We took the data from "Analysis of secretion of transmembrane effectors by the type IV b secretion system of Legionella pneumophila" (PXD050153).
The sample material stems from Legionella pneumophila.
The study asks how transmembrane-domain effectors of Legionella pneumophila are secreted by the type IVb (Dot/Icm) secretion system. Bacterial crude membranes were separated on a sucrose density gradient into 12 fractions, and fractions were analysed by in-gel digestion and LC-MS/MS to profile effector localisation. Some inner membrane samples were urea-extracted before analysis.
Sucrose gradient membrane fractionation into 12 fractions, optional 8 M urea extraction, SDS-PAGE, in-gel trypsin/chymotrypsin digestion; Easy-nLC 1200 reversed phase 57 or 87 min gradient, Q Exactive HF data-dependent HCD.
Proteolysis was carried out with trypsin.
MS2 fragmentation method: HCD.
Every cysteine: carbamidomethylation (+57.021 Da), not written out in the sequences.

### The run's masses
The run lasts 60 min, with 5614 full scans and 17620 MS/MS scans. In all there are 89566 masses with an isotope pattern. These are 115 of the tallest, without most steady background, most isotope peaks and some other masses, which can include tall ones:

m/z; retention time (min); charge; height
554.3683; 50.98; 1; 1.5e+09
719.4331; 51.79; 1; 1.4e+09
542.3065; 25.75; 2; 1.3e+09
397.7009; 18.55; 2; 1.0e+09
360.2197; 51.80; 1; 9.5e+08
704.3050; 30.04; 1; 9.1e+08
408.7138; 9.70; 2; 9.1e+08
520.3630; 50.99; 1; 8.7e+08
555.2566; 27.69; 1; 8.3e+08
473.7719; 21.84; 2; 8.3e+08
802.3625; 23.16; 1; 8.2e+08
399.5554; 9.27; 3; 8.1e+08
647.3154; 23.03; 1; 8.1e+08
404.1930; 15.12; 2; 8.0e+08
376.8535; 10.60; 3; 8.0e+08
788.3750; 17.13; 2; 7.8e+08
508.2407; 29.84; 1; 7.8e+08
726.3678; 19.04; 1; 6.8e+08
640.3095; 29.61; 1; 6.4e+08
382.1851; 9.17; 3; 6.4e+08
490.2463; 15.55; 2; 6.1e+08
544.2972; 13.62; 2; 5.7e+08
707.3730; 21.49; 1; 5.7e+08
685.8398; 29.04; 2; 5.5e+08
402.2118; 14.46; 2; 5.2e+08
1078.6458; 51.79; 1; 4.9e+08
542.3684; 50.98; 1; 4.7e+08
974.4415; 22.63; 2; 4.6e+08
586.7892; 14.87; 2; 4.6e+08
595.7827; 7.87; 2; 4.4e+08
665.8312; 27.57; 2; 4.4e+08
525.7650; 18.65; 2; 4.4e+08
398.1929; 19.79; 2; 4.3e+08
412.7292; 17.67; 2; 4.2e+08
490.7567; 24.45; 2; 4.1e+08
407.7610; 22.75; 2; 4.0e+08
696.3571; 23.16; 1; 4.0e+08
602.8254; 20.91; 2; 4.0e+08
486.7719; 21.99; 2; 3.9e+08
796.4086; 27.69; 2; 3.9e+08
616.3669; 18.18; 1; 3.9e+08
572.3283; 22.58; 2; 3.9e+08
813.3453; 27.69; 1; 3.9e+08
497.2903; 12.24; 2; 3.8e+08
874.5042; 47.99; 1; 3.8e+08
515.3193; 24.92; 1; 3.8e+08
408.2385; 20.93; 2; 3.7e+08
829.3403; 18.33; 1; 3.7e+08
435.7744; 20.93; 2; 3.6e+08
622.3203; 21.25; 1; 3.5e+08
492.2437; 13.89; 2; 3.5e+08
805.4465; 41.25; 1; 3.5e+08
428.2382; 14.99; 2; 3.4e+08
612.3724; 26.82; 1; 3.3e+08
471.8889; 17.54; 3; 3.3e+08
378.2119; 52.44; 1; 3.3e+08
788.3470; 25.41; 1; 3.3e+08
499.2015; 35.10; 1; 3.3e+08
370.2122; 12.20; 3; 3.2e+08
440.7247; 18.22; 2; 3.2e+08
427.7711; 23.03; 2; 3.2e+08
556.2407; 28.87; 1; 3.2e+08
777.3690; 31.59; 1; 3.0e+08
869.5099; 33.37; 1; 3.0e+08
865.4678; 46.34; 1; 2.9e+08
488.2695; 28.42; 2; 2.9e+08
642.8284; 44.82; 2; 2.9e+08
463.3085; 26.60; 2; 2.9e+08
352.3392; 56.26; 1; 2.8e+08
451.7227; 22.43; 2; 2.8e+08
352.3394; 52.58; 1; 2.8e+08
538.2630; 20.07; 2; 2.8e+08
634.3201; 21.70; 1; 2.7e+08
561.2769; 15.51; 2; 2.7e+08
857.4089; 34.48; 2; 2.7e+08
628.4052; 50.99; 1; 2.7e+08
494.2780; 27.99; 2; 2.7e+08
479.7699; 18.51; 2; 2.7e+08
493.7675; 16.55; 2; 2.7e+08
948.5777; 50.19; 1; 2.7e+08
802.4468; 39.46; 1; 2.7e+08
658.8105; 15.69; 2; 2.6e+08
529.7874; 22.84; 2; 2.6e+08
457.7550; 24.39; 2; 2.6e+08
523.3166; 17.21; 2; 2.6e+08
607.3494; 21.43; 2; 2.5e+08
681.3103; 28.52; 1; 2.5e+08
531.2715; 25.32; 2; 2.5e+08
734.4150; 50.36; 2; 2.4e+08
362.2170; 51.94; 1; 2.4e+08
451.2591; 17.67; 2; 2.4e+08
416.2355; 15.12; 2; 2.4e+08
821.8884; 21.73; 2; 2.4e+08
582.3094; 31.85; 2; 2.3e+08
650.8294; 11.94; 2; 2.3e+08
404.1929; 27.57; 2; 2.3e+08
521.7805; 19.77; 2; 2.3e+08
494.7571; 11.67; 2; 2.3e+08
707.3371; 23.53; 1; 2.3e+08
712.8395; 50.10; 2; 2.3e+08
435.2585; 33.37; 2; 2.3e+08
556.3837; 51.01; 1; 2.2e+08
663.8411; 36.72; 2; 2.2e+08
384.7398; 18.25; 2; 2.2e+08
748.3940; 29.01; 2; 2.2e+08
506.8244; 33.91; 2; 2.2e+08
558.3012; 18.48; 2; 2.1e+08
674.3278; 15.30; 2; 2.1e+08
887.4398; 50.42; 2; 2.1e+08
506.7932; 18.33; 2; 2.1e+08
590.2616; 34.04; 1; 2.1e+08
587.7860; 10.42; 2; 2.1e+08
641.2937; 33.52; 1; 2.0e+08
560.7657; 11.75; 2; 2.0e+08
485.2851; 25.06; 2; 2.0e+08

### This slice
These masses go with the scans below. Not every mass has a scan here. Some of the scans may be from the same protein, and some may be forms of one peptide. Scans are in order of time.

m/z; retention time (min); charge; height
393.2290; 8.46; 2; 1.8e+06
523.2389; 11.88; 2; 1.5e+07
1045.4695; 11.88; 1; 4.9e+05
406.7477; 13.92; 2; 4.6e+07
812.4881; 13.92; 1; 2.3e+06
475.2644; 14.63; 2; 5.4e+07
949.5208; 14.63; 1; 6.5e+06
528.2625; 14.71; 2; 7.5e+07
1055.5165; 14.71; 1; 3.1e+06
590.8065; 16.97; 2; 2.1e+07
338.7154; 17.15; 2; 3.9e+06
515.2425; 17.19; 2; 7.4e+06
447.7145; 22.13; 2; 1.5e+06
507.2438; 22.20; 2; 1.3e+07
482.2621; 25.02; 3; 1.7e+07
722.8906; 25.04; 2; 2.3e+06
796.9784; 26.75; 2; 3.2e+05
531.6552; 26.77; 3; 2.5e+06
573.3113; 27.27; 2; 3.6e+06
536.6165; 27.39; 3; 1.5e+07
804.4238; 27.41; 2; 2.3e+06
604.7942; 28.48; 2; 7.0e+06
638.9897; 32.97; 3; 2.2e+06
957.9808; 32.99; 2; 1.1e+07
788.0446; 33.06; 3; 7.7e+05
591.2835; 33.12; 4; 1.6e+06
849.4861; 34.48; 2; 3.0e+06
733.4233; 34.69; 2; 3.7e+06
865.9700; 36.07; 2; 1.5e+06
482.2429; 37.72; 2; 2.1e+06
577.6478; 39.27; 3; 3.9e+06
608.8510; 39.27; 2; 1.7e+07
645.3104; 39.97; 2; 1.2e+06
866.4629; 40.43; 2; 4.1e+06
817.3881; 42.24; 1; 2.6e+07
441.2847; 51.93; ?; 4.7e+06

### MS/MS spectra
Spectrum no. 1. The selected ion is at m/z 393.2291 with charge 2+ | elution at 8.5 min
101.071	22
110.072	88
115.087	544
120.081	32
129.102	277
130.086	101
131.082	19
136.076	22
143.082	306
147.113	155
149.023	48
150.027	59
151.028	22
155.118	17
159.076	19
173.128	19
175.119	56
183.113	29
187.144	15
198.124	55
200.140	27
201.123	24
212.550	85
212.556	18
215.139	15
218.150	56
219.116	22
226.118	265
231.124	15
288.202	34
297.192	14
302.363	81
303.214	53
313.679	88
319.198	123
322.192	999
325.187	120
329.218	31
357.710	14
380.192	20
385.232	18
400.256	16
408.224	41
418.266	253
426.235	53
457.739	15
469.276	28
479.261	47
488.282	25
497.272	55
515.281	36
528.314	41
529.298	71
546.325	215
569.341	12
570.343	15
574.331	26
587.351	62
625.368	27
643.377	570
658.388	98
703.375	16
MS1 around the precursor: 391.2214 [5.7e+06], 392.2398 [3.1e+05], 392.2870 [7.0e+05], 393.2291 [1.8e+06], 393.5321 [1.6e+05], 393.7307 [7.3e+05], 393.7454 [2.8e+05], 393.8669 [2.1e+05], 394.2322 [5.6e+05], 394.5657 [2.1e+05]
Leading candidate: AAPQVTAK
Confidence in the match: 0.99
Source protein: Protein HflK (hflK, Q5ZY88)
Annotation:
m/z 147.113: y1+ +K
m/z 218.150: y2+ +A
m/z 319.198: y3+ +T
m/z 418.266: y4+ +V
m/z 546.325: y5+ +Q
m/z 643.377: y6+ +P
m/z 322.192: y6++
m/z 357.710: y7++ +A
m/z 143.082: b2+ +AA
m/z 129.102: y1-H2O+
m/z 130.086: y1-NH3+
m/z 200.140: y2-H2O+
m/z 201.123: y2-NH3+
m/z 400.256: y4-H2O+
m/z 528.314: y5-H2O+
m/z 529.298: y5-NH3+
m/z 625.368: y6-H2O+
m/z 313.679: y6-NH3++
m/z 115.087: a2+
m/z 198.124: internal-PQ-CO
m/z 226.118: internal-PQ
m/z 325.187: internal-PQV
m/z 426.235: internal-PQVT
m/z 497.272: internal-PQVTA
m/z 101.071: imm Q

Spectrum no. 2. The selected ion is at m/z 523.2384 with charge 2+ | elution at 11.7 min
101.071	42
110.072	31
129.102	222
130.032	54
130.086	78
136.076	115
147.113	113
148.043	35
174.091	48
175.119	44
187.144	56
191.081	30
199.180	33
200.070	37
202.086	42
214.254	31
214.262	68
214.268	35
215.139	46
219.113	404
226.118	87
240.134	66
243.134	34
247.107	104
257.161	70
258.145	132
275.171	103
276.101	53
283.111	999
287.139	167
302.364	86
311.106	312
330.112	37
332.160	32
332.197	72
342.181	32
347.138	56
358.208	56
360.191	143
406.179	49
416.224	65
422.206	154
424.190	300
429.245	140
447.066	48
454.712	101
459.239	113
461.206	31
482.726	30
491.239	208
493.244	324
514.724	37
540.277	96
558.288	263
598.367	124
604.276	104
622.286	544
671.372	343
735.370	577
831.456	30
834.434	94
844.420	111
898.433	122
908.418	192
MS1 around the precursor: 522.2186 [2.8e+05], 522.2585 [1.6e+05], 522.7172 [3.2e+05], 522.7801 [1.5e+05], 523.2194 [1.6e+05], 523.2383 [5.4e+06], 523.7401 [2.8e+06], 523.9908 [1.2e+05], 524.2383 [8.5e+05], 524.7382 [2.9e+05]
Leading candidate: M[Oxidation]YLEAM[Oxidation]QK
Confidence in the match: 0.99
Source protein: Protein HflK (hflK, Q5ZY88)
Annotation:
m/z 147.113: y1+ +K
m/z 275.171: y2+ +Q
m/z 422.206: y3+ +M[Oxidation]
m/z 493.244: y4+ +A
m/z 622.286: y5+ +E
m/z 735.370: y6+ +L
m/z 898.433: y7+ +Y
m/z 311.106: b2+ +M[Oxidation]Y
m/z 424.190: b3+ +L
m/z 129.102: y1-H2O+
m/z 130.086: y1-NH3+
m/z 257.161: y2-H2O+
m/z 258.145: y2-NH3+
m/z 358.208: y3-CH4SO+
m/z 429.245: y4-CH4SO+
m/z 558.288: y5-CH4SO+
m/z 604.276: y5-H2O+
m/z 671.372: y6-CH4SO+
m/z 834.434: y7-CH4SO+
m/z 247.107: b2-CH4SO+
m/z 360.191: b3-CH4SO+
m/z 406.179: b3-H2O+
m/z 283.111: a2+
m/z 491.239: precursor-CH4SO++
m/z 514.724: precursor-NH3++
m/z 215.139: internal-LE-CO
m/z 243.134: internal-LE
m/z 276.101: internal-M[Oxidation]Q
m/z 347.138: internal-AM[Oxidation]Q
m/z 461.206: internal-LEAM[Oxidation]
m/z 101.071: imm Q
m/z 136.076: imm Y

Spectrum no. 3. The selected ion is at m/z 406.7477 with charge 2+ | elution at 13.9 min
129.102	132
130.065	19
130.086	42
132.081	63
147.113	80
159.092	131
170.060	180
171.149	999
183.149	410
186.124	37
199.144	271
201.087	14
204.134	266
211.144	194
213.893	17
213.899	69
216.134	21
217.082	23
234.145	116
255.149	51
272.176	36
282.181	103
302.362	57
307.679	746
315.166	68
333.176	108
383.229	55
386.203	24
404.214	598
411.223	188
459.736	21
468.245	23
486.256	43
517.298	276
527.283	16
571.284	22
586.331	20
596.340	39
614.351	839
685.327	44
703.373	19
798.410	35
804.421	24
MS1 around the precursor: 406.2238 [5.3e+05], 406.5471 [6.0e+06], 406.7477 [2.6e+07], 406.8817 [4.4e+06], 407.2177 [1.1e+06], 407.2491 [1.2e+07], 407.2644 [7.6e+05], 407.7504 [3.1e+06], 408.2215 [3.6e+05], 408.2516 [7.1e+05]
Leading candidate: VVPIAEGK
Confidence in the match: 0.99
Source protein: Protein HflK (hflK, Q5ZY88)
Annotation:
m/z 147.113: y1+ +K
m/z 204.134: y2+ +G
m/z 333.176: y3+ +E
m/z 404.214: y4+ +A
m/z 517.298: y5+ +I
m/z 614.351: y6+ +P
m/z 307.679: y6++
m/z 199.144: b2+ +VV
m/z 129.102: y1-H2O+
m/z 130.086: y1-NH3+
m/z 186.124: y2-H2O+
m/z 315.166: y3-H2O+
m/z 386.203: y4-H2O+
m/z 596.340: y6-H2O+
m/z 171.149: a2+
m/z 183.149: internal-PI-CO
m/z 201.087: internal-AE
m/z 211.144: internal-PI
m/z 282.181: internal-PIA
m/z 411.223: internal-PIAE
m/z 468.245: internal-PIAEG

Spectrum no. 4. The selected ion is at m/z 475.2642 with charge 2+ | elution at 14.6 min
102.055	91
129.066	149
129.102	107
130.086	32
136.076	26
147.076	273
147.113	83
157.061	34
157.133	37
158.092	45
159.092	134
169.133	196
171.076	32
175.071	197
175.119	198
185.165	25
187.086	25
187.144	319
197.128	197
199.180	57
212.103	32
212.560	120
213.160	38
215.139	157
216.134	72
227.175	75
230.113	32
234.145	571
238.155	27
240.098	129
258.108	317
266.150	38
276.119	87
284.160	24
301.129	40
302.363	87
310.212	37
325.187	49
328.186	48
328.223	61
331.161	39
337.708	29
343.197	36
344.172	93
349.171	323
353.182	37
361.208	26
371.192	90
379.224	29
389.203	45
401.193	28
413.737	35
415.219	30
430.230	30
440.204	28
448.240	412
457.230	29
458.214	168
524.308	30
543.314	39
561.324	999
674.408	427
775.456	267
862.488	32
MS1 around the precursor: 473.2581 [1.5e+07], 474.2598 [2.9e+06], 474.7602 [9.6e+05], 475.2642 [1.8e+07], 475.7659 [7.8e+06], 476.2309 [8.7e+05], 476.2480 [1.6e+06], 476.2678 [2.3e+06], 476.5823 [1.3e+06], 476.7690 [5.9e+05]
Leading candidate: SSTIIVDSK
Confidence in the match: 0.99
Source protein: Protein HflK (hflK, Q5ZY88)
Annotation:
m/z 147.113: y1+ +K
m/z 234.145: y2+ +S
m/z 349.171: y3+ +D
m/z 448.240: y4+ +V
m/z 561.324: y5+ +I
m/z 674.408: y6+ +I
m/z 337.708: y6++
m/z 775.456: y7+ +T
m/z 862.488: y8+ +S
m/z 175.071: b2+ +SS
m/z 276.119: b3+ +T
m/z 389.203: b4+ +I
m/z 129.102: y1-H2O+
m/z 130.086: y1-NH3+
m/z 216.134: y2-H2O+
m/z 331.161: y3-H2O+
m/z 430.230: y4-H2O+
m/z 543.314: y5-H2O+
m/z 379.224: y7-H2O++
m/z 157.061: b2-H2O+
m/z 258.108: b3-H2O+
m/z 371.192: b4-H2O+
m/z 147.076: a2+
m/z 361.208: a4+
m/z 185.165: internal-IV-CO
m/z 187.144: internal-TI-CO
m/z 197.128: internal-TI-H2O
m/z 199.180: internal-II-CO
m/z 213.160: internal-IV
m/z 215.139: internal-TI
m/z 227.175: internal-II
m/z 310.212: internal-TII-H2O
m/z 328.186: internal-IVD
m/z 328.223: internal-TII
m/z 415.219: internal-IVDS

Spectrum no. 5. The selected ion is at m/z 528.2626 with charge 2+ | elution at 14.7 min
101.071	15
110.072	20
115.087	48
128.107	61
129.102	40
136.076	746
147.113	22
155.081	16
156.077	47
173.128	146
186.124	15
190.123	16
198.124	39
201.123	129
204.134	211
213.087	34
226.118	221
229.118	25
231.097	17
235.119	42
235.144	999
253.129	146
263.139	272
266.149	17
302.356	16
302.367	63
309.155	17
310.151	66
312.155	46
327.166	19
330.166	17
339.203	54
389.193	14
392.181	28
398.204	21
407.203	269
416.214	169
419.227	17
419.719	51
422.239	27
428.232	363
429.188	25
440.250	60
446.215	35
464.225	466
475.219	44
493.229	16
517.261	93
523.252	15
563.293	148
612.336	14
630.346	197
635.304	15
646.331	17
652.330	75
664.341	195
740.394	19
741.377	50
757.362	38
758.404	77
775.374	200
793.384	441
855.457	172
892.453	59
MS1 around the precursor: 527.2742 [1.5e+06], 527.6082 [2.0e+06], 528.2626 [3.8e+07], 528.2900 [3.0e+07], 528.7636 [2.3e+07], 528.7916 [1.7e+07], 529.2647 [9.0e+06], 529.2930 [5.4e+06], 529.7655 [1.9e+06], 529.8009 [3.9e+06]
Leading candidate: YVETVGPGPH
Confidence in the match: 0.99
Source protein: Protein HflK (hflK, Q5ZY88)
Annotation:
m/z 156.077: y1+ +H
m/z 253.129: y2+ +P
m/z 310.151: y3+ +G
m/z 407.203: y4+ +P
m/z 464.225: y5+ +G
m/z 563.293: y6+ +V
m/z 664.341: y7+ +T
m/z 793.384: y8+ +E
m/z 892.453: y9+ +V
m/z 263.139: b2+ +YV
m/z 392.181: b3+ +E
m/z 493.229: b4+ +T
m/z 235.119: y2-H2O+
m/z 389.193: y4-H2O+
m/z 646.331: y7-H2O+
m/z 775.374: y8-H2O+
m/z 475.219: b4-H2O+
m/z 235.144: a2+
m/z 155.081: internal-GP
m/z 173.128: internal-TV-CO
m/z 201.123: internal-TV
m/z 213.087: internal-ET-H2O
m/z 229.118: internal-VE
m/z 231.097: internal-ET
m/z 309.155: internal-GPGP
m/z 312.155: internal-VET-H2O
m/z 330.166: internal-VET
m/z 110.072: imm H
m/z 136.076: imm Y

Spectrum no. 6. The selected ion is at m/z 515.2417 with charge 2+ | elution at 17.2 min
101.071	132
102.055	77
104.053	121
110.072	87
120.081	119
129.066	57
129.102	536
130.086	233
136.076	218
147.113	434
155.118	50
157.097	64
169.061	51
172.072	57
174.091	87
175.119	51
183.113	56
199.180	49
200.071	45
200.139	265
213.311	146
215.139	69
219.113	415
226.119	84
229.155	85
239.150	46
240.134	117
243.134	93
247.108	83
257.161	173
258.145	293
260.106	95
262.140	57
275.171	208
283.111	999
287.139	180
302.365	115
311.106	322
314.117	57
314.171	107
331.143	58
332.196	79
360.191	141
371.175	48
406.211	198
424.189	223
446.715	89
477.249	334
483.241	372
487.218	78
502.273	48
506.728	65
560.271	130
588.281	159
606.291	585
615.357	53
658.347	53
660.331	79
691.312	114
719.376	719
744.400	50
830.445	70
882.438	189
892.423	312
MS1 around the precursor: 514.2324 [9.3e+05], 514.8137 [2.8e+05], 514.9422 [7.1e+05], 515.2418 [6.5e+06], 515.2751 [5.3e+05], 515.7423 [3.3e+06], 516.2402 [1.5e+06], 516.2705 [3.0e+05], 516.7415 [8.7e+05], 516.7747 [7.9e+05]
Against scan 2, this peptide measures about 15.99 Da lighter. Recurring here: that scan's b2+, b3+, y1+ and y2+. Shifted by that mass: that scan's y3+ to 406.211, y4+ to 477.249, y5+ to 606.291, y6+ to 719.376, y7+ to 882.438.
Leading candidate: M[Oxidation]YLEAMQK
Confidence in the match: 0.99
Source protein: Protein HflK (hflK, Q5ZY88)
Annotation:
m/z 147.113: y1+ +K
m/z 275.171: y2+ +Q
m/z 406.211: y3+ +M
m/z 477.249: y4+ +A
m/z 606.291: y5+ +E
m/z 719.376: y6+ +L
m/z 360.191: y6++
m/z 882.438: y7+ +Y
m/z 311.106: b2+ +M[Oxidation]Y
m/z 424.189: b3+ +L
m/z 129.102: y1-H2O+
m/z 130.086: y1-NH3+
m/z 257.161: y2-H2O+
m/z 258.145: y2-NH3+
m/z 588.281: y5-H2O+
m/z 247.108: b2-CH4SO+
m/z 560.271: b5-CH4SO+
m/z 691.312: b6-CH4SO+
m/z 283.111: a2+
m/z 483.241: precursor-CH4SO++
m/z 506.728: precursor-NH3++
m/z 215.139: internal-LE-CO
m/z 243.134: internal-LE
m/z 260.106: internal-MQ
m/z 314.171: internal-LEA
m/z 331.143: internal-AMQ
m/z 101.071: imm Q
m/z 102.055: imm E
m/z 104.053: imm M
m/z 136.076: imm Y

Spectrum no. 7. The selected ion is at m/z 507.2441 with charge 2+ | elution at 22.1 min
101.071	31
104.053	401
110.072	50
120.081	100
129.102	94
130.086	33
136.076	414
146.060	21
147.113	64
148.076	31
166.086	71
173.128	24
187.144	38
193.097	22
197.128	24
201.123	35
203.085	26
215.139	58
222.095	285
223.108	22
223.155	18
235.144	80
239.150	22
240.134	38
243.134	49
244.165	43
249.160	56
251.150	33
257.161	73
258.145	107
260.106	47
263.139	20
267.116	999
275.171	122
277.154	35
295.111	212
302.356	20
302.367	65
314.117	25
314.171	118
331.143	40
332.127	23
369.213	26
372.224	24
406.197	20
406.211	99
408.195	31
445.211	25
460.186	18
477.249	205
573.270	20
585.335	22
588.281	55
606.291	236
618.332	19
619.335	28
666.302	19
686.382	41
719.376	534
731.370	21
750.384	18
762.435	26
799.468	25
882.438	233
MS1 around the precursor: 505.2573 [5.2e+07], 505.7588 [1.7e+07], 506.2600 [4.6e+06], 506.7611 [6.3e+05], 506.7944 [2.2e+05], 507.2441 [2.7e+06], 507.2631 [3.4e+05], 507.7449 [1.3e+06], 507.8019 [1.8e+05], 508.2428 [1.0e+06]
Relative to scan 6, the neutral mass is about 16.00 Da lighter. Recurring here: scan 6's y1+, y2+, y3+, y4+, y5+, y6+ and y7+. Shifted by that mass: scan 6's b2+ to 295.111, b3+ to 408.195.
Leading candidate: MYLEAMQK
Confidence in the match: 0.99
Source protein: Protein HflK (hflK, Q5ZY88)
Annotation:
m/z 147.113: y1+ +K
m/z 275.171: y2+ +Q
m/z 406.211: y3+ +M
m/z 477.249: y4+ +A
m/z 606.291: y5+ +E
m/z 719.376: y6+ +L
m/z 882.438: y7+ +Y
m/z 295.111: b2+ +MY
m/z 408.195: b3+ +L
m/z 129.102: y1-H2O+
m/z 130.086: y1-NH3+
m/z 257.161: y2-H2O+
m/z 258.145: y2-NH3+
m/z 588.281: y5-H2O+
m/z 267.116: a2+
m/z 203.085: internal-AM
m/z 243.134: internal-LE
m/z 249.160: internal-YL-CO
m/z 260.106: internal-MQ
m/z 277.154: internal-YL
m/z 314.117: internal-EAM-H2O
m/z 314.171: internal-LEA
m/z 331.143: internal-AMQ
m/z 332.127: internal-EAM
m/z 406.197: internal-YLE
m/z 445.211: internal-LEAM
m/z 460.186: internal-EAMQ
m/z 101.071: imm Q
m/z 104.053: imm M
m/z 136.076: imm Y
Looks chimeric with: LTITVNPGAK [z=2] - b2+ 215.139, y4+ 372.224, y6+ 585.335, y7+ 686.382, y8+ 799.468

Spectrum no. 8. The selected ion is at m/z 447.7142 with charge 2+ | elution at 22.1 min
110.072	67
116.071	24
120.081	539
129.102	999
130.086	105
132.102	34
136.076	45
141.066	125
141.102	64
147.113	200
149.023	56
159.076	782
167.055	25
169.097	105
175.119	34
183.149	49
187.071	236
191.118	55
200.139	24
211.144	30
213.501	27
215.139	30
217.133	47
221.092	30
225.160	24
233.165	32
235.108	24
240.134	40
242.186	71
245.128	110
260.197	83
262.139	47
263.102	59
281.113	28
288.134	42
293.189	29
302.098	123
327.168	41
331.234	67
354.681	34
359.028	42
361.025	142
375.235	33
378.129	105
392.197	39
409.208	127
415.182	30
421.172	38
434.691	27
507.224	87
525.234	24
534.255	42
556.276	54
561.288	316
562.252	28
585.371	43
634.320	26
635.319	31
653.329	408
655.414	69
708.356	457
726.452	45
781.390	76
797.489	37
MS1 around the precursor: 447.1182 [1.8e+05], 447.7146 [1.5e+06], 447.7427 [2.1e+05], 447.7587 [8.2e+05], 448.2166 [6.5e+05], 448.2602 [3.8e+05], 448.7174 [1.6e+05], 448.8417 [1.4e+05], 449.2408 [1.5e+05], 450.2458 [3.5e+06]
Leading candidate: DAFDDAIK
Confidence in the match: 0.98
Source protein: Protein HflK (hflK, Q5ZY88)
Annotation:
m/z 147.113: y1+ +K
m/z 260.197: y2+ +I
m/z 331.234: y3+ +A
m/z 561.288: y5+ +DD
m/z 708.356: y6+ +F
m/z 354.681: y6++
m/z 187.071: b2+ +DA
m/z 129.102: y1-H2O+
m/z 130.086: y1-NH3+
m/z 242.186: y2-H2O+
m/z 159.076: a2+
m/z 235.108: internal-FD-CO
m/z 263.102: internal-FD
m/z 302.098: internal-DDA
m/z 378.129: internal-FDD
m/z 415.182: internal-DDAI
m/z 120.081: imm F

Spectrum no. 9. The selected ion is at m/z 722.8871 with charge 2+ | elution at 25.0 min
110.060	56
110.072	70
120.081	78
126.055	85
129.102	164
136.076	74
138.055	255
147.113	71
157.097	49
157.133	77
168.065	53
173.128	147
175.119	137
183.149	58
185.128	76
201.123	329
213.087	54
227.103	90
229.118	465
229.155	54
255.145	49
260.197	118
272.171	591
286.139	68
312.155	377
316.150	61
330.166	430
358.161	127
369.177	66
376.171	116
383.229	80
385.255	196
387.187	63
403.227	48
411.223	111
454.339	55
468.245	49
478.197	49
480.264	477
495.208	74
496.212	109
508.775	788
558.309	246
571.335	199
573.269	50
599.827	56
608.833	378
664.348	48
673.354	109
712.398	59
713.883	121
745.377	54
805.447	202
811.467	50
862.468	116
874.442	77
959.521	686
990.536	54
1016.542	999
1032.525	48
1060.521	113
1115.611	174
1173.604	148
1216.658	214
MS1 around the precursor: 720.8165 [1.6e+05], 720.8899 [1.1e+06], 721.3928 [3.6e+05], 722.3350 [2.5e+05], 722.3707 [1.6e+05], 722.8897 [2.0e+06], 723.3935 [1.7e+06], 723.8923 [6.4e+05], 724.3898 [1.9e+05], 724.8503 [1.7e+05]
Leading candidate: VETVGPGPHWIPR
Confidence in the match: 0.99
Source protein: Protein HflK (hflK, Q5ZY88)
Annotation:
m/z 175.119: y1+ +R
m/z 272.171: y2+ +P
m/z 385.255: y3+ +I
m/z 571.335: y4+ +W
m/z 805.447: y6+ +PH
m/z 403.227: y6++
m/z 862.468: y7+ +G
m/z 959.521: y8+ +P
m/z 480.264: y8++
m/z 1016.542: y9+ +G
m/z 508.775: y9++
m/z 1115.611: y10+ +V
m/z 558.309: y10++
m/z 1216.658: y11+ +T
m/z 608.833: y11++
m/z 673.354: y12++ +E
m/z 229.118: b2+ +VE
m/z 330.166: b3+ +T
m/z 874.442: b9+
m/z 1060.521: b10+ +W
m/z 1173.604: b11+ +I
m/z 255.145: y2-NH3+
m/z 599.827: y11-H2O++
m/z 664.348: y12-H2O++
m/z 312.155: b3-H2O+
m/z 411.223: b4-H2O+
m/z 468.245: b5-H2O+
m/z 201.123: a2+
m/z 1032.525: a10+
m/z 713.883: precursor-H2O++
m/z 129.102: internal-VG-CO
m/z 157.097: internal-VG
m/z 387.187: internal-ETVG
m/z 110.072: imm H

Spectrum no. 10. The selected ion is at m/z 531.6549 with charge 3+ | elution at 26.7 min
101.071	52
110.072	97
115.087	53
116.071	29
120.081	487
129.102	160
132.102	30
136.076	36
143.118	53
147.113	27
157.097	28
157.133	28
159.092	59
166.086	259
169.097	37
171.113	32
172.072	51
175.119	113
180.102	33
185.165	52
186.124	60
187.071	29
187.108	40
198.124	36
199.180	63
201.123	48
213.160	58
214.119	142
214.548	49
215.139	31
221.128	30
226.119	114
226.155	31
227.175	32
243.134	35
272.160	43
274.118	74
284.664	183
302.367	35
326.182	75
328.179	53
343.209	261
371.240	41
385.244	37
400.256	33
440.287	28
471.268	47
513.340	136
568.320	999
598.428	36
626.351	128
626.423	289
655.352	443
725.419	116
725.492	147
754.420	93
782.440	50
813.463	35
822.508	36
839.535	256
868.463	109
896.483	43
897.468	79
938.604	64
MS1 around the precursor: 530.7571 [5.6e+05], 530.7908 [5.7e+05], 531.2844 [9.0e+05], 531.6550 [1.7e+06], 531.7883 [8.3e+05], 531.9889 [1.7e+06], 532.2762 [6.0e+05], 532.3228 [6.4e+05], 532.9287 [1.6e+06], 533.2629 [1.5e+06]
Leading candidate: KTGILIVNVSPQPAR
Confidence in the match: 0.99
Source protein: Protein HflK (hflK, Q5ZY88)
Annotation:
m/z 175.119: y1+ +R
m/z 343.209: y3+ +PA
m/z 471.268: y4+ +Q
m/z 568.320: y5+ +P
m/z 284.664: y5++
m/z 655.352: y6+ +S
m/z 328.179: y6++
m/z 754.420: y7+ +V
m/z 868.463: y8+ +N
m/z 400.256: b4+
m/z 513.340: b5+ +L
m/z 626.423: b6+ +I
m/z 725.492: b7+ +V
m/z 839.535: b8+ +N
m/z 938.604: b9+ +V
m/z 326.182: y3-NH3+
m/z 822.508: b8-NH3+
m/z 598.428: a6+
m/z 143.118: internal-GI-CO
m/z 169.097: internal-PA
m/z 171.113: internal-GI
m/z 185.165: internal-IV-CO
m/z 186.124: internal-VN-CO
m/z 187.108: internal-VS
m/z 198.124: internal-PQ-CO
m/z 199.180: internal-IL-CO
m/z 213.160: internal-IV
m/z 214.119: internal-VN
m/z 226.119: internal-PQ
m/z 227.175: internal-IL
m/z 272.160: internal-TGI
m/z 385.244: internal-TGIL
m/z 440.287: internal-LIVN
m/z 101.071: imm Q

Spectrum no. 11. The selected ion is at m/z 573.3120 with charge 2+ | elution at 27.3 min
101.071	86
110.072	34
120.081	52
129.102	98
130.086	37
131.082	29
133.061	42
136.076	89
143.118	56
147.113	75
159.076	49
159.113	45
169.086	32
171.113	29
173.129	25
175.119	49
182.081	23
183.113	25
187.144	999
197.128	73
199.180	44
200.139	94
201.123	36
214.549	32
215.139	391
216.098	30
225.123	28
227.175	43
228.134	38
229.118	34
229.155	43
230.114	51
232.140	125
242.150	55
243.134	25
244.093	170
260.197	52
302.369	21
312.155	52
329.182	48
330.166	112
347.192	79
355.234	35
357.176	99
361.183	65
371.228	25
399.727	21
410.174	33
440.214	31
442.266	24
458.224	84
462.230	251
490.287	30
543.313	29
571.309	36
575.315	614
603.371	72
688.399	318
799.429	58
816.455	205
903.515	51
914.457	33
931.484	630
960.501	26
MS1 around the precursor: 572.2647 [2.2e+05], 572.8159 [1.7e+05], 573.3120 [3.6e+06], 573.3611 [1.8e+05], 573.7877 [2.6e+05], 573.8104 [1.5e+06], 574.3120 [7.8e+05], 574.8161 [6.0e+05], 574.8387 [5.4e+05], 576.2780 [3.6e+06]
Leading candidate: TLDQIITEGR
Confidence in the match: 0.99
Source protein: Protein HflK (hflK, Q5ZY88)
Annotation:
m/z 175.119: y1+ +R
m/z 232.140: y2+ +G
m/z 361.183: y3+ +E
m/z 462.230: y4+ +T
m/z 575.315: y5+ +I
m/z 688.399: y6+ +I
m/z 816.455: y7+ +Q
m/z 931.484: y8+ +D
m/z 215.139: b2+ +TL
m/z 330.166: b3+ +D
m/z 458.224: b4+ +Q
m/z 571.309: b5+ +I
m/z 799.429: y7-NH3+
m/z 399.727: y7-H2O++
m/z 914.457: y8-NH3+
m/z 197.128: b2-H2O+
m/z 312.155: b3-H2O+
m/z 440.214: b4-H2O+
m/z 187.144: a2+
m/z 543.313: a5+
m/z 199.180: internal-II-CO
m/z 201.123: internal-LD-CO
m/z 216.098: internal-DQ-CO
m/z 227.175: internal-II
m/z 229.118: internal-LD
m/z 242.150: internal-QI
m/z 244.093: internal-DQ
m/z 355.234: internal-QII
m/z 357.176: internal-LDQ
m/z 101.071: imm Q

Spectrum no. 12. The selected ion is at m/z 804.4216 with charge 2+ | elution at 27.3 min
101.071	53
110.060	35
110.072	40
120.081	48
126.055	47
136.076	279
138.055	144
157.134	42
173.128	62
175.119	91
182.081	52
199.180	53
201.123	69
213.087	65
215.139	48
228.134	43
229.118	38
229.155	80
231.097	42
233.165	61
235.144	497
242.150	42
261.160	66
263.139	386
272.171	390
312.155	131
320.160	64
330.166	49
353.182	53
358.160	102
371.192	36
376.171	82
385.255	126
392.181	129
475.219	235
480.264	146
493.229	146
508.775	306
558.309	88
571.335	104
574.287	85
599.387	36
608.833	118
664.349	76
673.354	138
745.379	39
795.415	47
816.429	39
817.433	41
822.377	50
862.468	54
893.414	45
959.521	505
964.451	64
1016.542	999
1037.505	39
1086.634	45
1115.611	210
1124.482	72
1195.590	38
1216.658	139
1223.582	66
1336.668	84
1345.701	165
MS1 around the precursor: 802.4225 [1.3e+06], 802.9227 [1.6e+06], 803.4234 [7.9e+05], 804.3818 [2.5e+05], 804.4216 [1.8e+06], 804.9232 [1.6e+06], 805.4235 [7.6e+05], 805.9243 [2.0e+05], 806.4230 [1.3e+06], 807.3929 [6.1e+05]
Compared with scan 9, the neutral mass is about 163.07 Da heavier. Shared peaks include that scan's y8++, y9+, y9++, y10+, y10++, y11+, y11++ and y12++. Shifted by that mass: that scan's b2+ to 392.181 (b3+ here), b3+ to 493.229 (b4+ here), b9+ to 1037.505 (b10+ here), b10+ to 1223.582 (b11+ here), b11+ to 1336.668 (b12+ here).
Leading candidate: YVETVGPGPHWIPR
Confidence in the match: 0.99
Source protein: Protein HflK (hflK, Q5ZY88)
Annotation:
m/z 175.119: y1+ +R
m/z 272.171: y2+ +P
m/z 385.255: y3+ +I
m/z 571.335: y4+ +W
m/z 862.468: y7+ +GPH
m/z 959.521: y8+ +P
m/z 480.264: y8++
m/z 1016.542: y9+ +G
m/z 508.775: y9++
m/z 1115.611: y10+ +V
m/z 558.309: y10++
m/z 1216.658: y11+ +T
m/z 608.833: y11++
m/z 1345.701: y12+ +E
m/z 673.354: y12++
m/z 263.139: b2+ +YV
m/z 392.181: b3+ +E
m/z 493.229: b4+ +T
m/z 1037.505: b10+
m/z 1223.582: b11+ +W
m/z 1336.668: b12+ +I
m/z 664.349: y12-H2O++
m/z 475.219: b4-H2O+
m/z 574.287: b5-H2O+
m/z 235.144: a2+
m/z 1195.590: a11+
m/z 795.415: precursor-H2O++
m/z 173.128: internal-TV-CO
m/z 201.123: internal-TV
m/z 213.087: internal-ET-H2O
m/z 229.118: internal-VE
m/z 231.097: internal-ET
m/z 312.155: internal-VET-H2O
m/z 330.166: internal-VET
m/z 110.072: imm H
m/z 136.076: imm Y

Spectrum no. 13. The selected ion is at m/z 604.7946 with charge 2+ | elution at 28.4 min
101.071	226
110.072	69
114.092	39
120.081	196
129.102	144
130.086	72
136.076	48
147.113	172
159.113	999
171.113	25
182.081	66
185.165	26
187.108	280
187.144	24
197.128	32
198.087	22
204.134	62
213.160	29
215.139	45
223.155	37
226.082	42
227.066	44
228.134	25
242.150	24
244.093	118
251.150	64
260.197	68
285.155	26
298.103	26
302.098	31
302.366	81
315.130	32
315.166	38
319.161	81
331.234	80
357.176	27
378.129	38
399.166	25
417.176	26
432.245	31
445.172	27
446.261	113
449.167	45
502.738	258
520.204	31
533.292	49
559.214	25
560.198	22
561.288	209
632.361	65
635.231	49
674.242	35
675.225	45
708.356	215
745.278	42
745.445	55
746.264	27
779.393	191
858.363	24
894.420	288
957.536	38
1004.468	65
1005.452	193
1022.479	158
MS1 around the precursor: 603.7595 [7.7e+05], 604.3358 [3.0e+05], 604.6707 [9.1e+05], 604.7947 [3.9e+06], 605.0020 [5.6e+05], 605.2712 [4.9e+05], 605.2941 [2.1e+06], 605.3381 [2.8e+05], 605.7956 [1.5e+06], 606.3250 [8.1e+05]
Against scan 8, the neutral mass is about 314.16 Da heavier. The peaks in common include that scan's y1+, y2+, y3+, y5+ and y6+.
Leading candidate: SVQDAFDDAIK
Confidence in the match: 0.99
Source protein: Protein HflK (hflK, Q5ZY88)
Annotation:
m/z 147.113: y1+ +K
m/z 260.197: y2+ +I
m/z 331.234: y3+ +A
m/z 446.261: y4+ +D
m/z 561.288: y5+ +D
m/z 708.356: y6+ +F
m/z 779.393: y7+ +A
m/z 894.420: y8+ +D
m/z 1022.479: y9+ +Q
m/z 187.108: b2+ +SV
m/z 315.166: b3+ +Q
m/z 129.102: y1-H2O+
m/z 130.086: y1-NH3+
m/z 1004.468: y9-H2O+
m/z 1005.452: y9-NH3+
m/z 502.738: y9-H2O++
m/z 159.113: a2+
m/z 228.134: internal-VQ
m/z 244.093: internal-QD
m/z 302.098: internal-DDA
m/z 315.130: internal-QDA
m/z 378.129: internal-FDD
m/z 449.167: internal-DAFD
m/z 101.071: imm Q
m/z 120.081: imm F

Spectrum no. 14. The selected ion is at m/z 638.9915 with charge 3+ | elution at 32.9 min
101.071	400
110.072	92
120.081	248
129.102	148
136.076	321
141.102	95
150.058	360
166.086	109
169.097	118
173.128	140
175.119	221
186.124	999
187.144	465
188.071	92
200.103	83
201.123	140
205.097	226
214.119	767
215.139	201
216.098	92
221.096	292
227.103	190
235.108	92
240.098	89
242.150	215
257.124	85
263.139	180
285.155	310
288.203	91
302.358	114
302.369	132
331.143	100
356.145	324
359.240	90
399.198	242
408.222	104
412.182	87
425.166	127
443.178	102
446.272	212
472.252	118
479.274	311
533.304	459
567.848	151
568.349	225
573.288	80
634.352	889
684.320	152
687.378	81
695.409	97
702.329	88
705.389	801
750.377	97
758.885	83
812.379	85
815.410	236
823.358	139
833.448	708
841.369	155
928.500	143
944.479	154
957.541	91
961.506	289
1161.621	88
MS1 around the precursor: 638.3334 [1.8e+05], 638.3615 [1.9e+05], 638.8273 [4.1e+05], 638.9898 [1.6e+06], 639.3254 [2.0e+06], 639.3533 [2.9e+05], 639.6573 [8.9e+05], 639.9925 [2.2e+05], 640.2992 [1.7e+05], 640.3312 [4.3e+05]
Leading candidate: NVANPEESLQQATSSALR
Confidence in the match: 0.99
Source protein: Protein HflK (hflK, Q5ZY88)
Annotation:
m/z 175.119: y1+ +R
m/z 288.203: y2+ +L
m/z 359.240: y3+ +A
m/z 446.272: y4+ +S
m/z 533.304: y5+ +S
m/z 634.352: y6+ +T
m/z 705.389: y7+ +A
m/z 833.448: y8+ +Q
m/z 961.506: y9+ +Q
m/z 1161.621: y11+ +SL
m/z 758.885: y14++ +PEE
m/z 214.119: b2+ +NV
m/z 285.155: b3+ +A
m/z 399.198: b4+ +N
m/z 841.369: b8+
m/z 687.378: y7-H2O+
m/z 408.222: y8-H2O++
m/z 944.479: y9-NH3+
m/z 472.252: y9-H2O++
m/z 750.377: y14-NH3++
m/z 823.358: b8-H2O+
m/z 186.124: a2+
m/z 173.128: internal-SL-CO
m/z 200.103: internal-QA
m/z 201.123: internal-SL
m/z 227.103: internal-PE
m/z 242.150: internal-LQ
m/z 257.124: internal-QQ
m/z 356.145: internal-PEE
m/z 412.182: internal-ANPE
m/z 443.178: internal-PEES
m/z 684.320: internal-PEESLQ
m/z 101.071: imm Q

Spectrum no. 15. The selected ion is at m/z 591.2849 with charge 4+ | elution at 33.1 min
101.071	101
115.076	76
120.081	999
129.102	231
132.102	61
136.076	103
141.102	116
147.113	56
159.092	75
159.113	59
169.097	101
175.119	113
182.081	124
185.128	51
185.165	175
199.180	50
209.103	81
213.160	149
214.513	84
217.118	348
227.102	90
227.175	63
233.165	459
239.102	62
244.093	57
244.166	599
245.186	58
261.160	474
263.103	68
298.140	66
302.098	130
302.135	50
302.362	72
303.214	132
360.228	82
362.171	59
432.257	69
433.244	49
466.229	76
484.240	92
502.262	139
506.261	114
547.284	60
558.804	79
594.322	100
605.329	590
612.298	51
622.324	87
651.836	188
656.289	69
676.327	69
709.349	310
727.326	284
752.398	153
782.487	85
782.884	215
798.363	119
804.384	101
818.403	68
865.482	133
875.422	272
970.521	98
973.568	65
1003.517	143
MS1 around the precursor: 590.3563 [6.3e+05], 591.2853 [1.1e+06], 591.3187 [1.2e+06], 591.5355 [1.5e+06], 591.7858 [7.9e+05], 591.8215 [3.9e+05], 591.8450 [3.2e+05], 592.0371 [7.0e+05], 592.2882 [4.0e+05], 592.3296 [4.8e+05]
Leading candidate: APESVQDAFDDAIKAQEDEKR
Confidence in the match: 0.99
Source protein: Protein HflK (hflK, Q5ZY88)
Annotation:
m/z 175.119: y1+ +R
m/z 303.214: y2+ +K
m/z 432.257: y3+ +E
m/z 547.284: y4+ +D
m/z 676.327: y5+ +E
m/z 804.384: y6+ +Q
m/z 875.422: y7+ +A
m/z 1003.517: y8+ +K
m/z 502.262: y8++
m/z 558.804: y9++ +I
m/z 594.322: y10++ +A
m/z 651.836: y11++ +D
m/z 709.349: y12++ +D
m/z 782.884: y13++ +F
m/z 818.403: y14++ +A
m/z 169.097: b2+ +AP
m/z 298.140: b3+ +E
m/z 484.240: b5+ +SV
m/z 612.298: b6+ +Q
m/z 727.326: b7+ +D
m/z 798.363: b8+ +A
m/z 466.229: b5-H2O+
m/z 141.102: a2+
m/z 185.128: internal-AI
m/z 227.102: internal-PE
m/z 244.093: internal-QD
m/z 263.103: internal-FD
m/z 302.098: internal-DDA
m/z 656.289: internal-PESVQD
m/z 101.071: imm Q
m/z 120.081: imm F

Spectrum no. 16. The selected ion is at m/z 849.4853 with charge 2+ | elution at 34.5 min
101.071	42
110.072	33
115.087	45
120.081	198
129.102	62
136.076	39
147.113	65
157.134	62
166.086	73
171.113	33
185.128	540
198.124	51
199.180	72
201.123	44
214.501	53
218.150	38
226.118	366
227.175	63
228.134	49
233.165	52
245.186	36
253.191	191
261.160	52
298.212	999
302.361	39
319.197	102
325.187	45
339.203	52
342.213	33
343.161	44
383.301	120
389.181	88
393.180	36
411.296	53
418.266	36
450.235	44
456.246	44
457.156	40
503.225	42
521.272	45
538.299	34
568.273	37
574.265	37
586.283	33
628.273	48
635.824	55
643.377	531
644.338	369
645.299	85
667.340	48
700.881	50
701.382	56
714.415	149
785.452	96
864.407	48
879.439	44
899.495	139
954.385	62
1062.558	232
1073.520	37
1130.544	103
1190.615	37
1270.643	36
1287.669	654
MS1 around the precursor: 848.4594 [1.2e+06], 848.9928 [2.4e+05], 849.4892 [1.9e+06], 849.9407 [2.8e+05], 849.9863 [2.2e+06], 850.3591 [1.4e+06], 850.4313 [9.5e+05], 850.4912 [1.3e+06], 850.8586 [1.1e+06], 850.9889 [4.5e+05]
Against scan 1, the neutral mass is about 912.51 Da heavier. The peaks in common include that scan's y1+, y2+, y3+, y4+ and y6+.
Leading candidate: LALLPQYNAAPQVTAK
Confidence in the match: 0.99
Source protein: Protein HflK (hflK, Q5ZY88)
Annotation:
m/z 147.113: y1+ +K
m/z 218.150: y2+ +A
m/z 319.197: y3+ +T
m/z 418.266: y4+ +V
m/z 643.377: y6+ +PQ
m/z 714.415: y7+ +A
m/z 785.452: y8+ +A
m/z 899.495: y9+ +N
m/z 1062.558: y10+ +Y
m/z 1190.615: y11+ +Q
m/z 1287.669: y12+ +P
m/z 644.338: y12++
m/z 700.881: y13++ +L
m/z 185.128: b2+ +LA
m/z 298.212: b3+ +L
m/z 411.296: b4+ +L
m/z 129.102: y1-H2O+
m/z 201.123: y2-NH3+
m/z 1270.643: y12-NH3+
m/z 635.824: y12-NH3++
m/z 157.134: a2+
m/z 383.301: a4+
m/z 198.124: internal-PQ-CO
m/z 199.180: internal-LL-CO
m/z 226.118: internal-PQ
m/z 227.175: internal-LL
m/z 228.134: internal-QV
m/z 325.187: internal-PQV
m/z 339.203: internal-LPQ
m/z 389.181: internal-PQY
m/z 503.225: internal-PQYN
m/z 574.265: internal-PQYNA
m/z 645.299: internal-PQYNAA
m/z 101.071: imm Q
m/z 136.076: imm Y
m/z 701.382: y13++ iso1

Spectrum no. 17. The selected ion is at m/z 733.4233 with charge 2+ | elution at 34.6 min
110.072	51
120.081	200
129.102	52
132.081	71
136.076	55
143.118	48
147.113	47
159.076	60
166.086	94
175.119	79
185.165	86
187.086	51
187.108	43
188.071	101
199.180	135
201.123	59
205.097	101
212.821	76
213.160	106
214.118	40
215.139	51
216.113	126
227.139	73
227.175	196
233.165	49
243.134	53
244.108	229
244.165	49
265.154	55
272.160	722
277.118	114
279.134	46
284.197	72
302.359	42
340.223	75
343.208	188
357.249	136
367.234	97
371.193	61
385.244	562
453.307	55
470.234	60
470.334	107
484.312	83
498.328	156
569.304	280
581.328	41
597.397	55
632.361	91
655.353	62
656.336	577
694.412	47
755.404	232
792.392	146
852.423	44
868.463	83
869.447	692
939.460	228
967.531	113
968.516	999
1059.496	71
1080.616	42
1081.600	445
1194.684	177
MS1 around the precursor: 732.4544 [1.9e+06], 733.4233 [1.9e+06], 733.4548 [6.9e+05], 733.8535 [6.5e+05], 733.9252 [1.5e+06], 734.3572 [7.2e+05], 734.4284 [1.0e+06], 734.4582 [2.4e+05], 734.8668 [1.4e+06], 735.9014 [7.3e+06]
Leading candidate: TGILIVNVSPQ[Deamidated]PAR
Confidence in the match: 0.98
Source protein: Protein HflK (hflK, Q5ZY88)
Annotation:
m/z 175.119: y1+ +R
m/z 343.208: y3+ +PA
m/z 569.304: y5+ +PQ[Deamidated]
m/z 656.336: y6+ +S
m/z 755.404: y7+ +V
m/z 869.447: y8+ +N
m/z 968.516: y9+ +V
m/z 1081.600: y10+ +I
m/z 1194.684: y11+ +L
m/z 159.076: b2+ +TG
m/z 272.160: b3+ +I
m/z 385.244: b4+ +L
m/z 498.328: b5+ +I
m/z 597.397: b6+ +V
m/z 852.423: y8-NH3+
m/z 367.234: b4-H2O+
m/z 694.412: b7-NH3+
m/z 244.165: a3+
m/z 357.249: a4+
m/z 470.334: a5+
m/z 185.165: internal-IV-CO
m/z 187.108: internal-VS
m/z 199.180: internal-IL-CO
m/z 213.160: internal-IV
m/z 214.118: internal-VN
m/z 227.175: internal-IL
m/z 284.197: internal-GIL

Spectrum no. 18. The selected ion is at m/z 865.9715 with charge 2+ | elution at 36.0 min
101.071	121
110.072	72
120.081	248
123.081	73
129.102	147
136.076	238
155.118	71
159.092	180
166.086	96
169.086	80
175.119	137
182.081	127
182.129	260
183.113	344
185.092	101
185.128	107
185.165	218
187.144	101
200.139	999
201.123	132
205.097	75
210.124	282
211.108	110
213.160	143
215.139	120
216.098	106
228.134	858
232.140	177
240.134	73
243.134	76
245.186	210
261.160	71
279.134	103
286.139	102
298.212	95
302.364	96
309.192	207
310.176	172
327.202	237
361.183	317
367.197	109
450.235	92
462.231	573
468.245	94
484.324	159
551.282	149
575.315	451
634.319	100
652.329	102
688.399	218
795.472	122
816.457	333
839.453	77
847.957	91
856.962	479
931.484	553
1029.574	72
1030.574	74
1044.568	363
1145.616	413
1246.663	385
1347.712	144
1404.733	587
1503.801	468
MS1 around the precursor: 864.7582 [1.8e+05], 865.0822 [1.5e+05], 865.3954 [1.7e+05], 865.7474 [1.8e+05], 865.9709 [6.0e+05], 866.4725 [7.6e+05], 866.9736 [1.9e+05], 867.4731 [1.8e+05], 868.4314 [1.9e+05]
Relative to scan 11, this peptide measures about 585.32 Da heavier. Shared peaks include that scan's y1+, y2+, y3+, y4+, y5+, y6+, y7+ and y8+.
Leading candidate: QVVGTTTLDQIITEGR
Confidence in the match: 0.99
Source protein: Protein HflK (hflK, Q5ZY88)
Annotation:
m/z 175.119: y1+ +R
m/z 232.140: y2+ +G
m/z 361.183: y3+ +E
m/z 462.231: y4+ +T
m/z 575.315: y5+ +I
m/z 688.399: y6+ +I
m/z 816.457: y7+ +Q
m/z 931.484: y8+ +D
m/z 1044.568: y9+ +L
m/z 1145.616: y10+ +T
m/z 1246.663: y11+ +T
m/z 1347.712: y12+ +T
m/z 1404.733: y13+ +G
m/z 1503.801: y14+ +V
m/z 228.134: b2+ +QV
m/z 327.202: b3+ +V
m/z 210.124: b2-H2O+
m/z 211.108: b2-NH3+
m/z 309.192: b3-H2O+
m/z 310.176: b3-NH3+
m/z 367.197: b4-NH3+
m/z 468.245: b5-NH3+
m/z 101.071: a1+
m/z 200.139: a2+
m/z 856.962: precursor-H2O++
m/z 187.144: internal-TL-CO
m/z 215.139: internal-TL

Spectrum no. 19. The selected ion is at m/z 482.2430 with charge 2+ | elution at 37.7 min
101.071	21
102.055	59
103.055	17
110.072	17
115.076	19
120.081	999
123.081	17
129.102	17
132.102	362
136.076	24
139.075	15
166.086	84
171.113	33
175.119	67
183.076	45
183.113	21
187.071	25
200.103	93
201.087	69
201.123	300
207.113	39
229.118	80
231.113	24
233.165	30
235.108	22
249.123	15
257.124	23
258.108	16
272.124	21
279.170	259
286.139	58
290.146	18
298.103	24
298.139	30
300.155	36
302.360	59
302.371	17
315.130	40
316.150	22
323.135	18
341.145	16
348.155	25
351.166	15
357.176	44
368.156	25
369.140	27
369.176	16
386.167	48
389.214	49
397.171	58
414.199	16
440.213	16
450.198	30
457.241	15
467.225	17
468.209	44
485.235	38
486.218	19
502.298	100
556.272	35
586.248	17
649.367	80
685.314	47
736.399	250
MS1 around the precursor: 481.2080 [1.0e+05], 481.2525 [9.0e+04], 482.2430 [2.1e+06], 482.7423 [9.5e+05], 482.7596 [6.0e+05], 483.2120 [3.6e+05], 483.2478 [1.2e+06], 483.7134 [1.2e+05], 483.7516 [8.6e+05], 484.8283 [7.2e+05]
Leading candidate: AQGEVAEFL
Confidence in the match: 0.99
Source protein: Protein HflK (hflK, Q5ZY88)
Annotation:
m/z 132.102: y1+ +L
m/z 279.170: y2+ +F
m/z 200.103: b2+ +AQ
m/z 257.124: b3+ +G
m/z 386.167: b4+ +E
m/z 485.235: b5+ +V
m/z 556.272: b6+ +A
m/z 685.314: b7+ +E
m/z 183.076: b2-NH3+
m/z 368.156: b4-H2O+
m/z 369.140: b4-NH3+
m/z 467.225: b5-H2O+
m/z 468.209: b5-NH3+
m/z 457.241: a5+
m/z 171.113: internal-VA
m/z 187.071: internal-GE
m/z 201.087: internal-AE
m/z 201.123: internal-EV-CO
m/z 229.118: internal-EV
m/z 286.139: internal-GEV
m/z 300.155: internal-EVA
m/z 315.130: internal-QGE
m/z 348.155: internal-AEF
m/z 357.176: internal-GEVA
m/z 414.199: internal-QGEV
m/z 101.071: imm Q
m/z 102.055: imm E
m/z 120.081: imm F

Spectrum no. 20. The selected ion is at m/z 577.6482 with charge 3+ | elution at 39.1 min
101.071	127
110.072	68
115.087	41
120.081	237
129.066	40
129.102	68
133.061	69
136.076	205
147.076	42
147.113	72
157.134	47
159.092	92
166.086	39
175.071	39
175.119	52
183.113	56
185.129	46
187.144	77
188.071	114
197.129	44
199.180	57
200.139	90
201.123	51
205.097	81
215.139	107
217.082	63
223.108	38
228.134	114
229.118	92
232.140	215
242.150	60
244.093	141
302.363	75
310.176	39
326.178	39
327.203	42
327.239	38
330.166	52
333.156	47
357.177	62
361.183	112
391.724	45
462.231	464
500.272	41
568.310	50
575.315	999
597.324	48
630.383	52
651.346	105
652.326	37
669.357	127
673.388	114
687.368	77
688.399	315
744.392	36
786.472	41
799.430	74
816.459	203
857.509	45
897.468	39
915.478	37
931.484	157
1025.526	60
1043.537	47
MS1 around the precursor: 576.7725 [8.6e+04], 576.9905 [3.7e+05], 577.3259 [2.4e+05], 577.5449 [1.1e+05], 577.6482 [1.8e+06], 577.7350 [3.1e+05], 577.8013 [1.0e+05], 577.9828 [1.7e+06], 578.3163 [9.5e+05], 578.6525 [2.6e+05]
Same neutral mass as scan 18, at another charge, but 3 min later. Shared peaks include that scan's y1+, y2+, y3+, y4+, y5+, y6+, y7+ and y8+.
Leading candidate: QVVGTTTLDQIITEGR
Confidence in the match: 0.99
Source protein: Protein HflK (hflK, Q5ZY88)
Annotation:
m/z 175.119: y1+ +R
m/z 232.140: y2+ +G
m/z 361.183: y3+ +E
m/z 462.231: y4+ +T
m/z 575.315: y5+ +I
m/z 688.399: y6+ +I
m/z 816.459: y7+ +Q
m/z 931.484: y8+ +D
m/z 228.134: b2+ +QV
m/z 327.203: b3+ +V
m/z 687.368: b7+
m/z 915.478: b9+ +LD
m/z 1043.537: b10+ +Q
m/z 223.108: y4-NH3++
m/z 799.430: y7-NH3+
m/z 310.176: b3-NH3+
m/z 568.310: b6-H2O+
m/z 669.357: b7-H2O+
m/z 897.468: b9-H2O+
m/z 1025.526: b10-H2O+
m/z 101.071: a1+
m/z 200.139: a2+
m/z 187.144: internal-TL-CO
m/z 197.129: internal-TL-H2O
m/z 201.123: internal-LD-CO
m/z 215.139: internal-TL
m/z 229.118: internal-LD
m/z 242.150: internal-QI
m/z 244.093: internal-DQ
m/z 330.166: internal-TLD
m/z 357.177: internal-LDQ

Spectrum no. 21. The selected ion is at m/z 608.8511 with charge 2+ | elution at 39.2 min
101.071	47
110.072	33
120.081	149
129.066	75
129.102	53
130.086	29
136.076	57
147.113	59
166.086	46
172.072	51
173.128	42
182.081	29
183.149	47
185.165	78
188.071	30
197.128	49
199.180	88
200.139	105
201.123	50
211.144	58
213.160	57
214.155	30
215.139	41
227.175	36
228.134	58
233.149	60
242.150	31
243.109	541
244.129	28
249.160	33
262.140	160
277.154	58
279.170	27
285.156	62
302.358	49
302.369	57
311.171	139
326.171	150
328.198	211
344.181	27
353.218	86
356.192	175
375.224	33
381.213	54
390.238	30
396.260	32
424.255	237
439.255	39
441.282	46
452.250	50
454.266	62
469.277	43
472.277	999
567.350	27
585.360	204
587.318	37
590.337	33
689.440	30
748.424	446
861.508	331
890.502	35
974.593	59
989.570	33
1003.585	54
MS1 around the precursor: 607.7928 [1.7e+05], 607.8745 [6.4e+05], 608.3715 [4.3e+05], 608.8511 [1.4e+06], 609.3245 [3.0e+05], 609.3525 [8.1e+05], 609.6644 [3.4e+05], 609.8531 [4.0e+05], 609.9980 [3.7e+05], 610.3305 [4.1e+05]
Leading candidate: AGNLLYLPLDK
Confidence in the match: 0.99
Source protein: Protein HflK (hflK, Q5ZY88)
Annotation:
m/z 147.113: y1+ +K
m/z 262.140: y2+ +D
m/z 375.224: y3+ +L
m/z 472.277: y4+ +P
m/z 585.360: y5+ +L
m/z 748.424: y6+ +Y
m/z 861.508: y7+ +L
m/z 974.593: y8+ +L
m/z 129.066: b2+ +AG
m/z 243.109: b3+ +N
m/z 356.192: b4+ +L
m/z 469.277: b5+ +L
m/z 129.102: y1-H2O+
m/z 130.086: y1-NH3+
m/z 244.129: y2-H2O+
m/z 454.266: y4-H2O+
m/z 567.350: y5-H2O+
m/z 452.250: b5-NH3+
m/z 101.071: a2+
m/z 328.198: a4+
m/z 441.282: a5+
m/z 172.072: internal-GN
m/z 183.149: internal-LP-CO
m/z 199.180: internal-LL-CO
m/z 200.139: internal-NL-CO
m/z 211.144: internal-LP
m/z 227.175: internal-LL
m/z 228.134: internal-NL
m/z 249.160: internal-LY-CO
m/z 277.154: internal-LY
m/z 285.156: internal-GNL
m/z 326.171: internal-PLD
m/z 390.238: internal-LLY
m/z 439.255: internal-LPLD
m/z 136.076: imm Y

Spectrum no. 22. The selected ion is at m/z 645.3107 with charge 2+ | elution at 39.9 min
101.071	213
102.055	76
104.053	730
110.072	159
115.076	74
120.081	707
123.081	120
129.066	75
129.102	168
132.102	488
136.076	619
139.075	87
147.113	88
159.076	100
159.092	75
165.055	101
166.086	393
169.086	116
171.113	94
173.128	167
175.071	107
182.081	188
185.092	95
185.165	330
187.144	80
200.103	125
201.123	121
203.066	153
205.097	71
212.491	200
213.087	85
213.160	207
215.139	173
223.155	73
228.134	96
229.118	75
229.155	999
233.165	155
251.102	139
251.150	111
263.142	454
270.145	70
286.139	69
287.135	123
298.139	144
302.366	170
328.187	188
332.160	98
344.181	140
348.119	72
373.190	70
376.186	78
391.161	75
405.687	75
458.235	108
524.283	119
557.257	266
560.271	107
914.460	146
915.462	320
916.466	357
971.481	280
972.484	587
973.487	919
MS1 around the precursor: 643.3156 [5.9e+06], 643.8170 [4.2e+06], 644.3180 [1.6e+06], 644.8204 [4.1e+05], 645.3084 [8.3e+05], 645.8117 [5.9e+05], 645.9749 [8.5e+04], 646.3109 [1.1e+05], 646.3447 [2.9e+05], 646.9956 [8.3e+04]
Leading candidate: VLDYSYSAQML
Confidence in the match: 0.55
Other possibilities: something else, probability 0.45
Source protein: Protein HflK (hflK, Q5ZY88), if the peptide is right
Annotation:
m/z 132.102: y1+ +L
m/z 263.142: y2+ +M
m/z 213.160: b2+ +VL
m/z 328.187: b3+ +D
m/z 373.190: y3-H2O+
m/z 560.271: b5-H2O+
m/z 185.165: a2+
m/z 287.135: internal-SAQ
m/z 101.071: imm Q
m/z 104.053: imm M
m/z 136.076: imm Y

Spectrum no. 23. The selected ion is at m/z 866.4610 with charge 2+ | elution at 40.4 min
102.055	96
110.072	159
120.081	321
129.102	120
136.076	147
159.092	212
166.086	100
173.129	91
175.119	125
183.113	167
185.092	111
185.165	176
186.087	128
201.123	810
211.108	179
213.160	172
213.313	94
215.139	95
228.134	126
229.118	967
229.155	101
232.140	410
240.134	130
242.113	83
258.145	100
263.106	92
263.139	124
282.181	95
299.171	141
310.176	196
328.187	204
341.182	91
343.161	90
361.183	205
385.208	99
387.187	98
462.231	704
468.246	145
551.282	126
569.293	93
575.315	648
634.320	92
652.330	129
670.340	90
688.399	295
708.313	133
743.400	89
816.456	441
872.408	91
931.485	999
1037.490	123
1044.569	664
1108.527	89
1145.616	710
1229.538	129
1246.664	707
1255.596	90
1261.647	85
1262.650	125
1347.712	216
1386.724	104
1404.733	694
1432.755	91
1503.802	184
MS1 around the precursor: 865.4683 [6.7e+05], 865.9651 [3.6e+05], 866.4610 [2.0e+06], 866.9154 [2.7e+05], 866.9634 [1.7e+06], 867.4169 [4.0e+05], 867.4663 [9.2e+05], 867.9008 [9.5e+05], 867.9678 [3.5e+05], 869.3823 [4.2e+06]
Against scan 18, this peptide measures about 0.98 Da heavier. Shared peaks include scan 18's y7+, y8+, y9+, y10+, y11+, y12+, y13+ and y14+. Moved by the same mass: that scan's b2+ to 229.118, b3+ to 328.187.
Leading candidate: Q[Deamidated]VVGTTTLDQIITEGR
Confidence in the match: 0.99
Source protein: Protein HflK (hflK, Q5ZY88)
Annotation:
m/z 175.119: y1+ +R
m/z 232.140: y2+ +G
m/z 361.183: y3+ +E
m/z 462.231: y4+ +T
m/z 575.315: y5+ +I
m/z 688.399: y6+ +I
m/z 816.456: y7+ +Q
m/z 931.485: y8+ +D
m/z 1044.569: y9+ +L
m/z 1145.616: y10+ +T
m/z 1246.664: y11+ +T
m/z 1347.712: y12+ +T
m/z 1404.733: y13+ +G
m/z 1503.802: y14+ +V
m/z 229.118: b2+ +Q[Deamidated]V
m/z 328.187: b3+ +V
m/z 385.208: b4+ +G
m/z 1386.724: y13-H2O+
m/z 743.400: y14-H2O++
m/z 211.108: b2-H2O+
m/z 310.176: b3-H2O+
m/z 468.246: b5-H2O+
m/z 569.293: b6-H2O+
m/z 670.340: b7-H2O+
m/z 102.055: a1+
m/z 201.123: a2+
m/z 215.139: internal-TL
m/z 240.134: internal-VGT-H2O
m/z 258.145: internal-VGT

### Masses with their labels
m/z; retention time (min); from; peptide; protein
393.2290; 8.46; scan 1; AAPQVTAK; hflK
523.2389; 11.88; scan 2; M[Oxidation]YLEAM[Oxidation]QK; hflK
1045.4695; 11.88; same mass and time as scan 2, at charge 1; M[Oxidation]YLEAM[Oxidation]QK; hflK
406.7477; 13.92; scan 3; VVPIAEGK; hflK
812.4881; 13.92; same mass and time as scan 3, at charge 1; VVPIAEGK; hflK
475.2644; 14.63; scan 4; SSTIIVDSK; hflK
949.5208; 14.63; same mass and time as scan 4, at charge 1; SSTIIVDSK; hflK
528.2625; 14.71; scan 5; YVETVGPGPH; hflK
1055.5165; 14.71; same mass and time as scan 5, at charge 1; YVETVGPGPH; hflK
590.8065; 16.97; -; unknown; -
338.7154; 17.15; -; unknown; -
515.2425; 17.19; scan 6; M[Oxidation]YLEAMQK; hflK
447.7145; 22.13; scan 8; DAFDDAIK; hflK
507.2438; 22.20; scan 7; MYLEAMQK; hflK
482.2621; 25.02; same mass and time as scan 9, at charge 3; VETVGPGPHWIPR; hflK
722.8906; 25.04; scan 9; VETVGPGPHWIPR; hflK
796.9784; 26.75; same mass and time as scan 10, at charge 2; KTGILIVNVSPQPAR; hflK
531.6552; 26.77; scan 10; KTGILIVNVSPQPAR; hflK
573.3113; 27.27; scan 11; TLDQIITEGR; hflK
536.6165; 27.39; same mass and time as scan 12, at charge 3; YVETVGPGPHWIPR; hflK
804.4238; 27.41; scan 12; YVETVGPGPHWIPR; hflK
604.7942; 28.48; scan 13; SVQDAFDDAIK; hflK
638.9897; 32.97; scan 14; NVANPEESLQQATSSALR; hflK
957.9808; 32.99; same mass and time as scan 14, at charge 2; NVANPEESLQQATSSALR; hflK
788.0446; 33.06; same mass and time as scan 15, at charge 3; APESVQDAFDDAIKAQEDEKR; hflK
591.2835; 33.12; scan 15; APESVQDAFDDAIKAQEDEKR; hflK
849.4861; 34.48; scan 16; LALLPQYNAAPQVTAK; hflK
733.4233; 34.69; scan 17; TGILIVNVSPQ[Deamidated]PAR; hflK
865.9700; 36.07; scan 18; QVVGTTTLDQIITEGR; hflK
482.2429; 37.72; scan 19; AQGEVAEFL; hflK
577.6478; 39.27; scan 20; QVVGTTTLDQIITEGR; hflK
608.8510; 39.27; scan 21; AGNLLYLPLDK; hflK
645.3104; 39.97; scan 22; VLDYSYSAQML (uncertain); hflK, if the peptide is right
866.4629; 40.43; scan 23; Q[Deamidated]VVGTTTLDQIITEGR; hflK
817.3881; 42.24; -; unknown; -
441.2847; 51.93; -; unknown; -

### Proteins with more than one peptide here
- Scans 1, 2, 3, 4, 5, 6, 7, 8, 9, 10, 11, 12, 13, 14, 15, 16, 17, 18, 19, 20, 21 and 23: 18 peptides of Protein HflK (hflK, Q5ZY88). These scans cover residues 91-104, 153-186, 205-240, 252-259, 278-301, 303-310 and 315-334 of its 380 residues. Scan 22 may belong here too.